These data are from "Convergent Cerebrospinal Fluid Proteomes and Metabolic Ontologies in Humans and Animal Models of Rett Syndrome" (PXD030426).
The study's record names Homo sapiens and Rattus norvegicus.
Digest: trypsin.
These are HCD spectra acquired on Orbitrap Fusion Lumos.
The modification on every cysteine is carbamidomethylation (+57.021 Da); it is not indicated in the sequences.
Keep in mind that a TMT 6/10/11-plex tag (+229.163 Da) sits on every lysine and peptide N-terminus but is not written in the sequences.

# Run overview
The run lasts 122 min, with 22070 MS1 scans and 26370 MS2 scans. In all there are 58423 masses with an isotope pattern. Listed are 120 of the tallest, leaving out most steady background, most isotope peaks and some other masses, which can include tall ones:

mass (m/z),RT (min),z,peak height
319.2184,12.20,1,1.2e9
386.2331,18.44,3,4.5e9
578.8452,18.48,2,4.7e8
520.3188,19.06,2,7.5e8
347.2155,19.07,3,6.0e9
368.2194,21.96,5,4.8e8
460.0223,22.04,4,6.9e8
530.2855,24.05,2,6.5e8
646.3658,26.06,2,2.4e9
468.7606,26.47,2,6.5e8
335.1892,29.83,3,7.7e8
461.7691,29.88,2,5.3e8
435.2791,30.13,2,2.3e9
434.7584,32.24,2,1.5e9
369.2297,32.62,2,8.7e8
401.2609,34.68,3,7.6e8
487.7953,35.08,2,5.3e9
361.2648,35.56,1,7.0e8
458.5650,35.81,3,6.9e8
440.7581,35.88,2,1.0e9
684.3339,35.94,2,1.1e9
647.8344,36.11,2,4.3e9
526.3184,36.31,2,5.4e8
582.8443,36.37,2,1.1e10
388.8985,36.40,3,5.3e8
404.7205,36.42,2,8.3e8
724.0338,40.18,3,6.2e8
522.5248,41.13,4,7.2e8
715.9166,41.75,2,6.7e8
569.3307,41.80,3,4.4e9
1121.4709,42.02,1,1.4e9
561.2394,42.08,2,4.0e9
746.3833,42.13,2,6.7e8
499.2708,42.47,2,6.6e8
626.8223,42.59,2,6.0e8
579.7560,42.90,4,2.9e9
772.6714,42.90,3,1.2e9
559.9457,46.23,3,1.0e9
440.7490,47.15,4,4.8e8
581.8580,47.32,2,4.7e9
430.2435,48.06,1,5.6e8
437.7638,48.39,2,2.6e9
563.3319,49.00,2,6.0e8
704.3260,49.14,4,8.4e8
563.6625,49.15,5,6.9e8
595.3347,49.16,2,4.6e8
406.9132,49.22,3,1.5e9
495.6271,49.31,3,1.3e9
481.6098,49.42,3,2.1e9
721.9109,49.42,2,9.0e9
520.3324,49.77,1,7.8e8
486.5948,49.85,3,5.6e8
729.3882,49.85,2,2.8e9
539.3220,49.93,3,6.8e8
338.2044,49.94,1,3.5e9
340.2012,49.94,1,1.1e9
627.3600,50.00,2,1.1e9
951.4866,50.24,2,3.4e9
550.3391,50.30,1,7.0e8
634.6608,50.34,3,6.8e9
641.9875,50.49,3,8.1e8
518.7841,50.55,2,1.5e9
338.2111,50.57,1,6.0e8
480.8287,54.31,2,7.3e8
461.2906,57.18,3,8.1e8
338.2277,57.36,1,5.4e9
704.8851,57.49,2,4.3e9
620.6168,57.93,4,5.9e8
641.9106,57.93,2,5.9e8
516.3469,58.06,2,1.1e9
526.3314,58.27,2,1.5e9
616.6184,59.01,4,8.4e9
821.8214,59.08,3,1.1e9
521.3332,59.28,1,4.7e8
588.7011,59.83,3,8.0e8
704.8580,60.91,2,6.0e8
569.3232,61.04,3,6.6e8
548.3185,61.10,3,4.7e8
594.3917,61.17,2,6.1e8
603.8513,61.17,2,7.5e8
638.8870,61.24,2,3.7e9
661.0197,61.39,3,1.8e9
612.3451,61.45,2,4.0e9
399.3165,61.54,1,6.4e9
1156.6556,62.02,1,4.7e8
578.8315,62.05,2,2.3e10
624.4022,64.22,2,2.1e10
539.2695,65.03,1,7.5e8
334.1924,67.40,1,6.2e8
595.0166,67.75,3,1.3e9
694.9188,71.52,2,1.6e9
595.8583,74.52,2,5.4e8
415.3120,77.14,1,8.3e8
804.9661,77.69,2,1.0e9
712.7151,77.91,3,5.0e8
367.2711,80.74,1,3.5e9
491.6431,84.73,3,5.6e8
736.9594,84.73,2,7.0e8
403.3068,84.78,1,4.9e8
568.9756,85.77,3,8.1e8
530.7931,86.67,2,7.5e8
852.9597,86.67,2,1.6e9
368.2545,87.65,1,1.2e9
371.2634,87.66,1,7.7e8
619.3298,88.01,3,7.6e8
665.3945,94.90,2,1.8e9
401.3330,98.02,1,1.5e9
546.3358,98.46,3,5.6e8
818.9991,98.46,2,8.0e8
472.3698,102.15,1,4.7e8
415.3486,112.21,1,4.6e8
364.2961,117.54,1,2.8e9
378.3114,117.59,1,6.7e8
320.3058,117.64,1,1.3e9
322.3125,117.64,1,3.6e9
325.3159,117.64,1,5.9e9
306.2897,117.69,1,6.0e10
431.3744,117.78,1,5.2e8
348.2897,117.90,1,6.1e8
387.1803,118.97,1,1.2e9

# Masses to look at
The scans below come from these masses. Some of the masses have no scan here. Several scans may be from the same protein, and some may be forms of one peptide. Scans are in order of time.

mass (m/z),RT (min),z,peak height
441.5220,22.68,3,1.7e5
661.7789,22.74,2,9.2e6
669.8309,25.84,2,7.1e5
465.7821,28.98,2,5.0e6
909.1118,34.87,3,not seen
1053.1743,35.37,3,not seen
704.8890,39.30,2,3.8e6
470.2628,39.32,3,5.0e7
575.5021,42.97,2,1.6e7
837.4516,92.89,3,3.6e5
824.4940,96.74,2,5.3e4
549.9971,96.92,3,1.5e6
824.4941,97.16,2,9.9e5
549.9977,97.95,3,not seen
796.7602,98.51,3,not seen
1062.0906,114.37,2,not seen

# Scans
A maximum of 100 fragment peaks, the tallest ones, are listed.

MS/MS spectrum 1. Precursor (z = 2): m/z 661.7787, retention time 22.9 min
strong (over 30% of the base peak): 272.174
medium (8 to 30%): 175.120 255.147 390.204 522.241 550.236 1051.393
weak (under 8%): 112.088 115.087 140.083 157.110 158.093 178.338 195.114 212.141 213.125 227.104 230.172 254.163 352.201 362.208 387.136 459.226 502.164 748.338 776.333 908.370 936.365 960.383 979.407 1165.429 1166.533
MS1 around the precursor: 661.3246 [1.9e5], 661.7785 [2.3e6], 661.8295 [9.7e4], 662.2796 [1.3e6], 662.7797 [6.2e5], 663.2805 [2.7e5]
Annotated peaks: y1 +R = 175.120; y2 +P = 272.174; b1 +C = 390.204; b2 +C = 550.236; b4 +PE = 776.333; b5 +C = 936.365; b6 +D = 1051.393; y1-H2O = 157.110; y1-NH3 = 158.093; y2-H2O = 254.163; y2-NH3 = 255.147; a1 = 362.208; a2 = 522.241; a4 = 748.338; a5 = 908.370; internal PE = 227.104; internal CPE = 387.136; internal PECD = 502.164; R-NH3 immonium = 112.088; intact tag = 230.172
Peptide call: CCPECDPR
Est. probability: 99%

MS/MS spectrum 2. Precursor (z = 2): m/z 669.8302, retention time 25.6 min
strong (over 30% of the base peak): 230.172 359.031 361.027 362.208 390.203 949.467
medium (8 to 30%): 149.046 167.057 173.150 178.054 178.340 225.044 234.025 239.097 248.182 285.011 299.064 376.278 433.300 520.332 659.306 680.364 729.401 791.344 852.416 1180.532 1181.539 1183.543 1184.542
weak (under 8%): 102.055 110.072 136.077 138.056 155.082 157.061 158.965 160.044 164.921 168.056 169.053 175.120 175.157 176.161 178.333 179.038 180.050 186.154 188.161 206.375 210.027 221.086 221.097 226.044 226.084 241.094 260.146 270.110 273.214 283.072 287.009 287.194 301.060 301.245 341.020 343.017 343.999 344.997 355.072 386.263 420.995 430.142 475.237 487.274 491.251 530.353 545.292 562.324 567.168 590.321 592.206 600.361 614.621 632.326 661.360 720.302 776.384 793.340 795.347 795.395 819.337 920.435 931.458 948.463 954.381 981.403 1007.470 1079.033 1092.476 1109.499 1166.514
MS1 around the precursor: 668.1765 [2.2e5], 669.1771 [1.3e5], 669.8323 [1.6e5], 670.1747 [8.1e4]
Annotated peaks: y1 +K = 376.278; y2 +G = 433.300; y3 +S = 520.332; y4 +C = 680.364; y5 +D = 795.395; y6 +G = 852.416; y7 +P = 949.467; y7++ = 475.237; b1 +C = 390.203; b4 +PGD = 659.306; b5 +C = 819.337; y7-H2O = 931.458; a1 = 362.208; a5 = 791.344; internal PGD = 270.110; internal PGDC = 430.142; intact tag = 230.172
Peptide call: CPGDCSGK
Est. probability: 99%

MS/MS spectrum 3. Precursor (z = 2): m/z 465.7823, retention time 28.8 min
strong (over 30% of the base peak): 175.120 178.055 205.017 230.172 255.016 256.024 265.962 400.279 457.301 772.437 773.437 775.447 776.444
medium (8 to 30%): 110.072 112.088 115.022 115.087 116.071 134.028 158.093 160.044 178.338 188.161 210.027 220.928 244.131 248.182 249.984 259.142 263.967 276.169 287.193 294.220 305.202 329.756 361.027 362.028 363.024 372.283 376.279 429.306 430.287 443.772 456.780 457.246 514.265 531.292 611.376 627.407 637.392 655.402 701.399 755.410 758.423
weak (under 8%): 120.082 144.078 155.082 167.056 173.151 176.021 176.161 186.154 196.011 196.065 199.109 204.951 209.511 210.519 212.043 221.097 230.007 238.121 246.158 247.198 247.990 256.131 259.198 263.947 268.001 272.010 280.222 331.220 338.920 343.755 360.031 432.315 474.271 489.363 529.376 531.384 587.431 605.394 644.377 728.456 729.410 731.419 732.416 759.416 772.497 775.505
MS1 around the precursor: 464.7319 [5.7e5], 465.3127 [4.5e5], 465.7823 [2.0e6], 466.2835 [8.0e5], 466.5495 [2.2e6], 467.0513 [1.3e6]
Annotated peaks: y1 +R = 175.120; y2 +T = 276.169; y4 +PT = 474.271; y5 +G = 531.292; y6 +I = 644.377; b1 +G = 287.193; b2 +I = 400.279; b3 +G = 457.301; b5 +PT = 655.402; y1-NH3 = 158.093; y2-NH3 = 259.142; y4-NH3 = 457.246; y5-NH3 = 514.265; b5-H2O = 637.392; a1 = 259.198; a2 = 372.283; a3 = 429.306; a5 = 627.407; precursor-H2O++ = 456.780; internal GPT-H2O = 238.121; internal GPT = 256.131; R-NH3 immonium = 112.088; intact tag = 230.172
Peptide call: GIGPTTR
Est. probability: 95%

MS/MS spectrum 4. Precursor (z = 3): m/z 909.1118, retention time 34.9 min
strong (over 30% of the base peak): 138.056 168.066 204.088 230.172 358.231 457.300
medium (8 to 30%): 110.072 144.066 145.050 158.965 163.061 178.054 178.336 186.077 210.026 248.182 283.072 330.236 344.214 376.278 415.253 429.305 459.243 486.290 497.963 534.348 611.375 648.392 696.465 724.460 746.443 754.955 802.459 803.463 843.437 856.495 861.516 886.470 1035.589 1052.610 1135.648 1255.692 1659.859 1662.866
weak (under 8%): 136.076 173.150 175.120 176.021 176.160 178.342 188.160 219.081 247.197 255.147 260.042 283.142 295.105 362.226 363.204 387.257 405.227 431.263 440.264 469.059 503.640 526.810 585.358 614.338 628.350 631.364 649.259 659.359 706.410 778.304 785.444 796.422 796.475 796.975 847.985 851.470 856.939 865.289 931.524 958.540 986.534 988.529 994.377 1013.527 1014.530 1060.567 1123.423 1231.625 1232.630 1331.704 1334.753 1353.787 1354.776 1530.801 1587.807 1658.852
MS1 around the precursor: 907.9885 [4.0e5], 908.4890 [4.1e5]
Annotated peaks: y1 +K = 376.278; y3 +GT = 534.348; y4 +N = 648.392; y5 +H = 785.444; y8 +PGL = 1052.610; y8++ = 526.810; b1 +Q = 358.231; b2 +V = 457.300; b4 +PG = 611.375; b5 +L = 724.460; b6 +H = 861.516; b6++ = 431.263; y4-NH3 = 631.364; y8-NH3 = 1035.589; b7-NH3 = 958.540; a1 = 330.236; a2 = 429.305; a5 = 696.465; HexNAc fragment = 138.056; HexNAc fragment = 144.066; HexNAc-2H2O = 168.066; HexNAc-H2O = 186.077; HexNAc = 204.088; Y0+++ = 503.640; Y0++ = 754.955; Y1++ = 856.495; internal PGLH = 405.227; H immonium = 110.072; intact tag = 230.172
Peptide call: QVPGLHN[+1216.4229]GTK
Est. probability: 90%

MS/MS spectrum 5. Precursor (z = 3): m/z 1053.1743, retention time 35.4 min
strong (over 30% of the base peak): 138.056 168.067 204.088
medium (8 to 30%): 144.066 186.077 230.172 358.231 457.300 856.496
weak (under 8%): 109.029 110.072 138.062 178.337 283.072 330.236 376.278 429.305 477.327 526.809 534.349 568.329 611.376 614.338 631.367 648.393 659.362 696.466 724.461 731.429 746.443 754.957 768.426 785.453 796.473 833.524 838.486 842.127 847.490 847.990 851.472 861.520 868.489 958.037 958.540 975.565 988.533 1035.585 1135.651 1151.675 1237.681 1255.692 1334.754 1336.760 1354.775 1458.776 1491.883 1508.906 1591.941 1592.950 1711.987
Annotated peaks: y1 +K = 376.278; y2 +T = 477.327; y3 +G = 534.349; y4 +N = 648.393; y5 +H = 785.453; y8++ +PGL = 526.809; y9 +V = 1151.675; b1 +Q = 358.231; b2 +V = 457.300; b4 +PG = 611.376; b5 +L = 724.461; b6 +H = 861.520; b7 +N = 975.565; y4-NH3 = 631.367; y5-NH3 = 768.426; y8-NH3 = 1035.585; b7-NH3 = 958.540; a1 = 330.236; a2 = 429.305; a5 = 696.466; a6 = 833.524; HexNAc fragment = 138.056; HexNAc fragment = 144.066; HexNAc-2H2O = 168.067; HexNAc-H2O = 186.077; HexNAc = 204.088; Y0++ = 754.957; Y1++ = 856.496; Y2++ = 958.037; Y0 = 1508.906; Y1 = 1711.987; H immonium = 110.072; intact tag = 230.172
Peptide call: QVPGLHNGTK with an N-glycan of about 1648 Da, composition not settled, taking the precursor as the M+1 isotope peak
Est. probability: 90%

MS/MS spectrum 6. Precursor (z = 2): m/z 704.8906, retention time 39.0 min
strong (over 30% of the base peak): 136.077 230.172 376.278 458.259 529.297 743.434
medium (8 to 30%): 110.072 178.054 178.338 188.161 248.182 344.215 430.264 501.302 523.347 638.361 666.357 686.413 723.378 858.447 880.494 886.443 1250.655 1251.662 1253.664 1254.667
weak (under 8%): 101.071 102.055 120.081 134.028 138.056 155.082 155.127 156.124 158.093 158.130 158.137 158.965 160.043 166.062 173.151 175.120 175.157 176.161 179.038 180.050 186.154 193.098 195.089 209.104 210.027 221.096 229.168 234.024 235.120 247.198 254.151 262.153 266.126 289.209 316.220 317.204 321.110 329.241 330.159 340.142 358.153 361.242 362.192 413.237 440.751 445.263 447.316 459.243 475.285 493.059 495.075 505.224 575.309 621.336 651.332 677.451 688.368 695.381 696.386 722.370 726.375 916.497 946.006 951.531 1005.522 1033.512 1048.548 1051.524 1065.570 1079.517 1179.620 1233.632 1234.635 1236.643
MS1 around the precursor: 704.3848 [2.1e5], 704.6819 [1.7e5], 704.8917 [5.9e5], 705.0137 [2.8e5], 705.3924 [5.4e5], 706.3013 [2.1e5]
Annotated peaks: y1 +K = 376.278; y2 +F = 523.347; y3 +Y = 686.413; y4 +G = 743.434; y5 +H = 880.494; y5++ = 440.751; y6 +A = 951.531; y7 +N = 1065.570; b1 +N = 344.215; b2 +N = 458.259; b3 +A = 529.297; b4 +H = 666.357; b5 +G = 723.378; b5++ = 362.192; b6 +Y = 886.443; b7 +F = 1033.512; y7-NH3 = 1048.548; a1 = 316.220; a2 = 430.264; a3 = 501.302; a4 = 638.361; a5 = 695.381; a6 = 858.447; a7 = 1005.522; precursor-NH3++ = 696.386; internal HG = 195.089; internal AH = 209.104; internal AHG = 266.126; internal HGY = 358.153; internal HGYF = 505.224; H immonium = 110.072; F immonium = 120.081; Y immonium = 136.077; intact tag = 230.172
Peptide call: NNAHGYFK
Est. probability: 99%

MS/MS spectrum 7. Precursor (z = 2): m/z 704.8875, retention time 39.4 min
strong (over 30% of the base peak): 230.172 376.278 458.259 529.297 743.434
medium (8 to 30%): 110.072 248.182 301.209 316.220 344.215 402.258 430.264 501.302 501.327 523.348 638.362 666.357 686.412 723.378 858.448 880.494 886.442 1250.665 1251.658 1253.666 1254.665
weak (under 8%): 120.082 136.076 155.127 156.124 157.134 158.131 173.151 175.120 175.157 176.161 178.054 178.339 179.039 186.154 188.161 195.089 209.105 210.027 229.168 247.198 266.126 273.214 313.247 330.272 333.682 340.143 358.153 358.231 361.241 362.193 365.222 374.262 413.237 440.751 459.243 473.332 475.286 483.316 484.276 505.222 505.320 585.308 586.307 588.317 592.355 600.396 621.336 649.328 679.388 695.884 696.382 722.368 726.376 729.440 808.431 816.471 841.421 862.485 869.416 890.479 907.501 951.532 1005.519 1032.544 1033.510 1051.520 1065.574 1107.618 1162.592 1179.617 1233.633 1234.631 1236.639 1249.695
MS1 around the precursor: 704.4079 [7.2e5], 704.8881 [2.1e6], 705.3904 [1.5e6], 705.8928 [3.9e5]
Same precursor as scan 6 and at about the same time. The peaks in common include that scan's y1, y2, y3, y4, y5, y5++, y6 and y7.
Annotated peaks: y1 +K = 376.278; y2 +F = 523.348; y3 +Y = 686.412; y4 +G = 743.434; y5 +H = 880.494; y5++ = 440.751; y6 +A = 951.532; y7 +N = 1065.574; b1 +N = 344.215; b2 +N = 458.259; b3 +A = 529.297; b4 +H = 666.357; b4++ = 333.682; b5 +G = 723.378; b5++ = 362.193; b6 +Y = 886.442; b7 +F = 1033.510; b4-NH3 = 649.328; b6-NH3 = 869.416; a1 = 316.220; a2 = 430.264; a3 = 501.302; a4 = 638.362; a6 = 858.448; a7 = 1005.519; precursor-H2O++ = 695.884; precursor-NH3++ = 696.382; internal HG = 195.089; internal AH = 209.105; internal AHG = 266.126; internal HGY = 358.153; internal HGYF = 505.222; H immonium = 110.072; F immonium = 120.082; Y immonium = 136.076; intact tag = 230.172
Peptide call: NNAHGYFK
Est. probability: 99%
Looks chimeric with: ATVVESSEK/2 at m/z 704.41, with b2 = 402.258; b3 = 501.327; y2 = 505.320; y3 = 592.355; b4 = 600.396; y4 = 679.388; b5 = 729.440; y5 = 808.431; b6 = 816.471; y6 = 907.501; b8 = 1032.544; y8 = 1107.618

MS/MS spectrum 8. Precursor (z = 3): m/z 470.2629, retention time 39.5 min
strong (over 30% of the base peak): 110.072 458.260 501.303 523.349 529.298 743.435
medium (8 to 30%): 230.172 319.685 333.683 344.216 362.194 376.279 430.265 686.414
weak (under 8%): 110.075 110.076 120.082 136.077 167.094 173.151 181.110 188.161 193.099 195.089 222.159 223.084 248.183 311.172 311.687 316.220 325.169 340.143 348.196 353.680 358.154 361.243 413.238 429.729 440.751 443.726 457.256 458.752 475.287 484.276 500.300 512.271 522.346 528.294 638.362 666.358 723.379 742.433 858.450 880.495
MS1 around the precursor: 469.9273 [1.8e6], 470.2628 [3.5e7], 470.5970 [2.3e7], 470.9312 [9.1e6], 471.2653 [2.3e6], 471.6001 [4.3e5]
The same neutral mass as scan 6, in a different charge state and at about the same time. The peaks in common include that scan's b5, b5++, y1, y2, y3, y4, y5 and y5++.
Annotated peaks: y1 +K = 376.279; y2 +F = 523.349; y3 +Y = 686.414; y4 +G = 743.435; y5 +H = 880.495; y5++ = 440.751; b1 +N = 344.216; b2 +N = 458.260; b3 +A = 529.298; b4 +H = 666.358; b4++ = 333.683; b5 +G = 723.379; b5++ = 362.194; b6++ +Y = 443.726; b3-NH3 = 512.271; b4-NH3++ = 325.169; b5-NH3++ = 353.680; a1 = 316.220; a2 = 430.265; a3 = 501.303; a4 = 638.362; internal HG-CO = 167.094; internal HG = 195.089; internal HGY = 358.154; H immonium = 110.072; F immonium = 120.082; Y immonium = 136.077; intact tag = 230.172
Peptide call: NNAHGYFK
Est. probability: 99%

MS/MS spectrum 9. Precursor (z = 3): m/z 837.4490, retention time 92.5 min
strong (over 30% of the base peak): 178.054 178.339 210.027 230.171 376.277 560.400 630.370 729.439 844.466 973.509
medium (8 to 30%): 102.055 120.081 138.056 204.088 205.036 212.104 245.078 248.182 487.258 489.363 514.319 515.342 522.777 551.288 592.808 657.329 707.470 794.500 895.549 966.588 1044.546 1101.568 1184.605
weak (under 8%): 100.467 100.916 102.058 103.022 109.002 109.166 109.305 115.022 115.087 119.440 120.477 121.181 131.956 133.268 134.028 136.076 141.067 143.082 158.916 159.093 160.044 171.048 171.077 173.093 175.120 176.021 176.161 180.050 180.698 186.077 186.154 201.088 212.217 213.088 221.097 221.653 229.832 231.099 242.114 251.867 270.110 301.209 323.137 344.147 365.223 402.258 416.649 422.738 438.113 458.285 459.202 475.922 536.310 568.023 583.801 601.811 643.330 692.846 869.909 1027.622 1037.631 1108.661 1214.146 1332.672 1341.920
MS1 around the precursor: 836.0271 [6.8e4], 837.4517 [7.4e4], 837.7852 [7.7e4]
Annotated peaks: y1 +K = 376.277; y2 +I = 489.363; y3 +A = 560.400; y4 +F = 707.470; y5 +S = 794.500; y6 +T = 895.549; y7 +A = 966.588; y8 +A = 1037.631; y9 +A = 1108.661; b1 +A = 301.209; b2 +T = 402.258; b3 +L = 515.342; b4 +D = 630.370; b5 +V = 729.439; b6 +D = 844.466; b7 +E = 973.509; b8 +A = 1044.546; b9 +G = 1101.568; b10-H2O = 1184.605; internal VDE = 344.147; E immonium = 102.055; F immonium = 120.081; intact tag = 230.171
Peptide call: ATLDVDEAGTEAAAATSFAIK
Est. probability: 99%

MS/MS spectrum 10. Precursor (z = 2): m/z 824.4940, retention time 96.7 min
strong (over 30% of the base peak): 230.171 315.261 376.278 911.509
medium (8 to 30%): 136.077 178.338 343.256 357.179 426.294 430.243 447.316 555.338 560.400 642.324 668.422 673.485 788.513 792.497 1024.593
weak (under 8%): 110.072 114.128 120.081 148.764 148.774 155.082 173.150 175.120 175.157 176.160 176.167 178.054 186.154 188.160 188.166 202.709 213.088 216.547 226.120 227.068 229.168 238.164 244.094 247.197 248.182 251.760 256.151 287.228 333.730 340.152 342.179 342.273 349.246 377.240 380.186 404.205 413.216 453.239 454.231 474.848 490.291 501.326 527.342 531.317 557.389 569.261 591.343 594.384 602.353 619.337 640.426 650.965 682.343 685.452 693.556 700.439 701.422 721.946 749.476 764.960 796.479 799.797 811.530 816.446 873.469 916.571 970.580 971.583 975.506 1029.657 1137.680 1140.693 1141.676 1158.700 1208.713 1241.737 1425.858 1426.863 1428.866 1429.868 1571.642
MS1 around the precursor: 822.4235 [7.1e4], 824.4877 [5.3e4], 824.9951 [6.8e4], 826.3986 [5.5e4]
Annotated peaks: y1 +K = 376.278; y2 +A = 447.316; y3 +L = 560.400; y4 +I = 673.485; y5 +D = 788.513; y6 +Q = 916.571; y7 +L = 1029.657; y8 +E = 1158.700; b1 +I = 343.256; b2 +M[+15.9949] = 490.291; b3 +E = 619.337; b6 +LQD = 975.506; y8-H2O = 1140.693; y8-NH3 = 1141.676; y9-CH4SO = 1241.737; b2-CH4SO = 426.294; b3-CH4SO = 555.338; b4-CH4SO = 668.422; b5-CH4SO = 796.479; b6-CH4SO = 911.509; b7-CH4SO = 1024.593; b8-CH4SO = 1137.680; b9-CH4SO = 1208.713; a1 = 315.261; a3 = 591.343; precursor-CH4SO++ = 792.497; internal LQD = 357.179; intact tag = 230.171
Peptide call: IM[+15.9949]ELQDILAK
Est. probability: 99%

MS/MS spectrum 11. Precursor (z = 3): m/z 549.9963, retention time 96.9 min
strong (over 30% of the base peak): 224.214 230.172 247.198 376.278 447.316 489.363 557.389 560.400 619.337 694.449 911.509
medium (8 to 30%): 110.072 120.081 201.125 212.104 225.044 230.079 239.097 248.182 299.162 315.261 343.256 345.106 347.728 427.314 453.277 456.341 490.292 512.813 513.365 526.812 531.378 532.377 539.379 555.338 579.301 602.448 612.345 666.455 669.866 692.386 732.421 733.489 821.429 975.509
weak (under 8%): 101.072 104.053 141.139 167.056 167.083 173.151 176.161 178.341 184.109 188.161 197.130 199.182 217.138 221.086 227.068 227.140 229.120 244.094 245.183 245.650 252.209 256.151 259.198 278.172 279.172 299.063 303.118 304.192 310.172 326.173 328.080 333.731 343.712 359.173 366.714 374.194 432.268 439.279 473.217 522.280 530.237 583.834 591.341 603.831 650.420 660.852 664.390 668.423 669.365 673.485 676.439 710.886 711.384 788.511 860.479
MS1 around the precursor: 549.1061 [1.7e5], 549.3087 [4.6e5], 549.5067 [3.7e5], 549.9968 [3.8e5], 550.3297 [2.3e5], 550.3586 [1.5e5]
Same neutral mass as scan 10, in a different charge state and at about the same time. Recurring here: that scan's b2, b3, b6, y1, y2, y3, y4 and y5.
Annotated peaks: y1 +K = 376.278; y2 +A = 447.316; y3 +L = 560.400; y4 +I = 673.485; y5 +D = 788.511; b1 +I = 343.256; b2 +M[+15.9949] = 490.292; b3 +E = 619.337; b4 +L = 732.421; b5 +Q = 860.479; b6 +D = 975.509; b3-CH4SO = 555.338; b4-CH4SO = 668.423; b6-CH4SO = 911.509; a1 = 315.261; a3 = 591.341; Q immonium = 101.072; M immonium = 104.053; intact tag = 230.172
Peptide call: IM[+15.9949]ELQDILAK
Est. probability: 99%

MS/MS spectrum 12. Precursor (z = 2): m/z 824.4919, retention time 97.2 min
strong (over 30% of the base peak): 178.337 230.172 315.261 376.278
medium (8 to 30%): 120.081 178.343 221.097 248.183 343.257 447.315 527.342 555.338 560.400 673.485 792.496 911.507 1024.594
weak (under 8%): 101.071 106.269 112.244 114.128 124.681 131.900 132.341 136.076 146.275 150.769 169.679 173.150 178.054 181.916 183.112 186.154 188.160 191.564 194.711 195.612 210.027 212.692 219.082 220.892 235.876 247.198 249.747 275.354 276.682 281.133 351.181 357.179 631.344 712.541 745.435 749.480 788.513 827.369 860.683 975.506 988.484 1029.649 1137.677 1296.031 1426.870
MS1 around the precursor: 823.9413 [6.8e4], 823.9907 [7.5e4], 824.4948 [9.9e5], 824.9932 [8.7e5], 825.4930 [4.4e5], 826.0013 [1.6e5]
The same neutral mass as scan 11, in a different charge state and at about the same time. Shared peaks include scan 11's b1, b6, y1, y2, y3, y4 and y5.
Annotated peaks: y1 +K = 376.278; y2 +A = 447.315; y3 +L = 560.400; y4 +I = 673.485; y5 +D = 788.513; y7 +LQ = 1029.649; b1 +I = 343.257; b6 = 975.506; b3-CH4SO = 555.338; b6-CH4SO = 911.507; b7-CH4SO = 1024.594; b8-CH4SO = 1137.677; a1 = 315.261; precursor-CH4SO++ = 792.496; internal LQD = 357.179; Q immonium = 101.071; intact tag = 230.172
Peptide call: IM[+15.9949]ELQDILAK
Est. probability: 99%

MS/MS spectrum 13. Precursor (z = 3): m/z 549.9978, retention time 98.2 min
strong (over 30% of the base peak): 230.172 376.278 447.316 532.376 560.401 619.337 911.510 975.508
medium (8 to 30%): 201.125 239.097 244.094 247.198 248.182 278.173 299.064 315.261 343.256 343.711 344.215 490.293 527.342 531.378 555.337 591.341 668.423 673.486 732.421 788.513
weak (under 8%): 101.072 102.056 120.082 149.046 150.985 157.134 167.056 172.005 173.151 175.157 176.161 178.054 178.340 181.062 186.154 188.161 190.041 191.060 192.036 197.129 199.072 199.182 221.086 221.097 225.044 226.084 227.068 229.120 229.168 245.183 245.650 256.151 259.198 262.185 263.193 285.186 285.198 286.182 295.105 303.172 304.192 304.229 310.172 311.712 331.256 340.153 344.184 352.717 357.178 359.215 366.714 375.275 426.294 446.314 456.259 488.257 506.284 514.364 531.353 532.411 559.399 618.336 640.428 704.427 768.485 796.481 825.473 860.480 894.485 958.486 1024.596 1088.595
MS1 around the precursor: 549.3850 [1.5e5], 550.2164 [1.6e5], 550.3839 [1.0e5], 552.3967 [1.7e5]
The same neutral mass as scan 10, at another charge. Shared peaks include scan 10's b2, b3, b6, y1, y2, y3, y4 and y5.
Annotated peaks: y1 +K = 376.278; y2 +A = 447.316; y3 +L = 560.401; y4 +I = 673.486; y5 +D = 788.513; b1 +I = 343.256; b2 +M[+15.9949] = 490.293; b3 +E = 619.337; b4 +L = 732.421; b5 +Q = 860.480; b6 +D = 975.508; b7 +I = 1088.595; b2-CH4SO = 426.294; b3-CH4SO = 555.337; b4-CH4SO = 668.423; b5-CH4SO = 796.481; b6-CH4SO = 911.510; b6-NH3 = 958.486; b7-CH4SO = 1024.596; a1 = 315.261; a3 = 591.341; a4 = 704.427; internal DI-CO = 201.125; internal DI = 229.120; internal QD = 244.094; internal LQD = 357.178; Q immonium = 101.072; E immonium = 102.056; intact tag = 230.172
Peptide call: IM[+15.9949]ELQDILAK
Est. probability: 99%

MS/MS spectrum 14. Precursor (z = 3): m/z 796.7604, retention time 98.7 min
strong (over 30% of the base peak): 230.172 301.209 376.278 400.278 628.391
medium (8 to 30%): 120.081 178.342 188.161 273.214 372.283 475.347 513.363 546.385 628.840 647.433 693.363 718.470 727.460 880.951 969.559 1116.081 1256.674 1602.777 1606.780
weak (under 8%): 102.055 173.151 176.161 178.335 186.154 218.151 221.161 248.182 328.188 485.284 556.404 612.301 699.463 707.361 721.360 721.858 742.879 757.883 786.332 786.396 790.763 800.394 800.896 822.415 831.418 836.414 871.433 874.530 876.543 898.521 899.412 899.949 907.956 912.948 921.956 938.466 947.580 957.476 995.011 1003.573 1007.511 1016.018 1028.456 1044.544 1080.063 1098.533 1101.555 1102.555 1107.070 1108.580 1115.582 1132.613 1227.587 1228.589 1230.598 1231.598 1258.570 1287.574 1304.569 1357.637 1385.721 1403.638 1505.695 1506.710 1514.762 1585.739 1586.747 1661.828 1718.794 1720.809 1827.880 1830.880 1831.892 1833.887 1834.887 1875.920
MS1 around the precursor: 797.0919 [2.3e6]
Annotated peaks: y1 +K = 376.278; y2 +V = 475.347; y3 +A = 546.385; y4 +T = 647.433; y5 +A = 718.470; y7 +SA = 876.543; y8 +A = 947.580; y11 +GTE[+21.9819] = 1256.674; y11++ = 628.840; y12 +E = 1385.721; y12++ = 693.363; y13 +E = 1514.762; y13++ = 757.883; y14 +F = 1661.828; y14++ = 831.418; y15++ +V = 880.951; y16 +D = 1875.920; y16++ = 938.466; y17++ +L = 995.011; y18++ +V = 1044.544; b1 +A = 301.209; b2 +V = 400.278; b3 +L = 513.363; b4 +D = 628.391; b5 +V = 727.460; b6 +F = 874.530; b7 +E = 1003.573; b8 +E = 1132.613; y14-H2O++ = 822.415; a1 = 273.214; a2 = 372.283; a5 = 699.463; precursor-H2O+++ = 790.763; internal VLD = 328.188; E immonium = 102.055; F immonium = 120.081; intact tag = 230.172
Peptide call: AVLDVFEEGTEASAATAVK and a sodium ion in place of a proton (+21.982 Da), position not fixed by the fragments
Est. probability: 90%

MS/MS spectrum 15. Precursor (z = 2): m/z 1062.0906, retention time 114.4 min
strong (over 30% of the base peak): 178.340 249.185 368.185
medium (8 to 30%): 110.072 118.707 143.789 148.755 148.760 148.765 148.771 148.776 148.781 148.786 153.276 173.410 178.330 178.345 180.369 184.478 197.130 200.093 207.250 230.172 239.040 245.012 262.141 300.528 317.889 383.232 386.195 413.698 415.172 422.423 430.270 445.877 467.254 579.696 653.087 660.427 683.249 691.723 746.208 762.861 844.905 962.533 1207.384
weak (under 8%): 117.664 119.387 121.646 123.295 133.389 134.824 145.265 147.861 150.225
Annotated peaks: no assignments
Peptide call: no confident match

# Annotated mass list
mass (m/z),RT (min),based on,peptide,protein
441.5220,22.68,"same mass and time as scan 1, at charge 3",CCPECDPR,NELL2
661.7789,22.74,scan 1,CCPECDPR,NELL2
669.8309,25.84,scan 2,CPGDCSGK,TNR
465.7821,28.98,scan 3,GIGPTTR,TNR
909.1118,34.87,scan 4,QVPGLHN[+1216.4229]GTK,NELL2
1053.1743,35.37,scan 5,"QVPGLHNGTK plus an N-glycan near 1648 Da; its composition is open, taking the precursor as the M+1 isotope peak",NELL2
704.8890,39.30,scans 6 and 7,NNAHGYFK,NELL2
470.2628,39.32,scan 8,NNAHGYFK,NELL2
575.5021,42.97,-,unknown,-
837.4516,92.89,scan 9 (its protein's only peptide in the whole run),ATLDVDEAGTEAAAATSFAIK,SERPINA4 (rests on one peptide)
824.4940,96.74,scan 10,IM[+15.9949]ELQDILAK,NELL2
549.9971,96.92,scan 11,IM[+15.9949]ELQDILAK,NELL2
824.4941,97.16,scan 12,IM[+15.9949]ELQDILAK,NELL2
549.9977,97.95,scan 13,IM[+15.9949]ELQDILAK,NELL2
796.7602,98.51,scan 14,AVLDVFEEGTEASAATAVK with a sodium ion in place of a proton (+21.982 Da); the site is not settled,SERPINA3
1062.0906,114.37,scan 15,unknown,-

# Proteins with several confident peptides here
- Scans 1, 4, 5, 6, 7, 8, 10, 11, 12 and 13: 4 peptides of Protein kinase C-binding protein NELL2 (NELL2, Q99435, Homo sapiens). These scans cover residues 47-56, 195-202, 241-250 and 688-695 of its 816 residues.
- Scans 2 and 3: 2 peptides of Tenascin-R (TNR, Q92752, Homo sapiens). These scans cover residues 266-273 and 644-650 of its 1358 residues.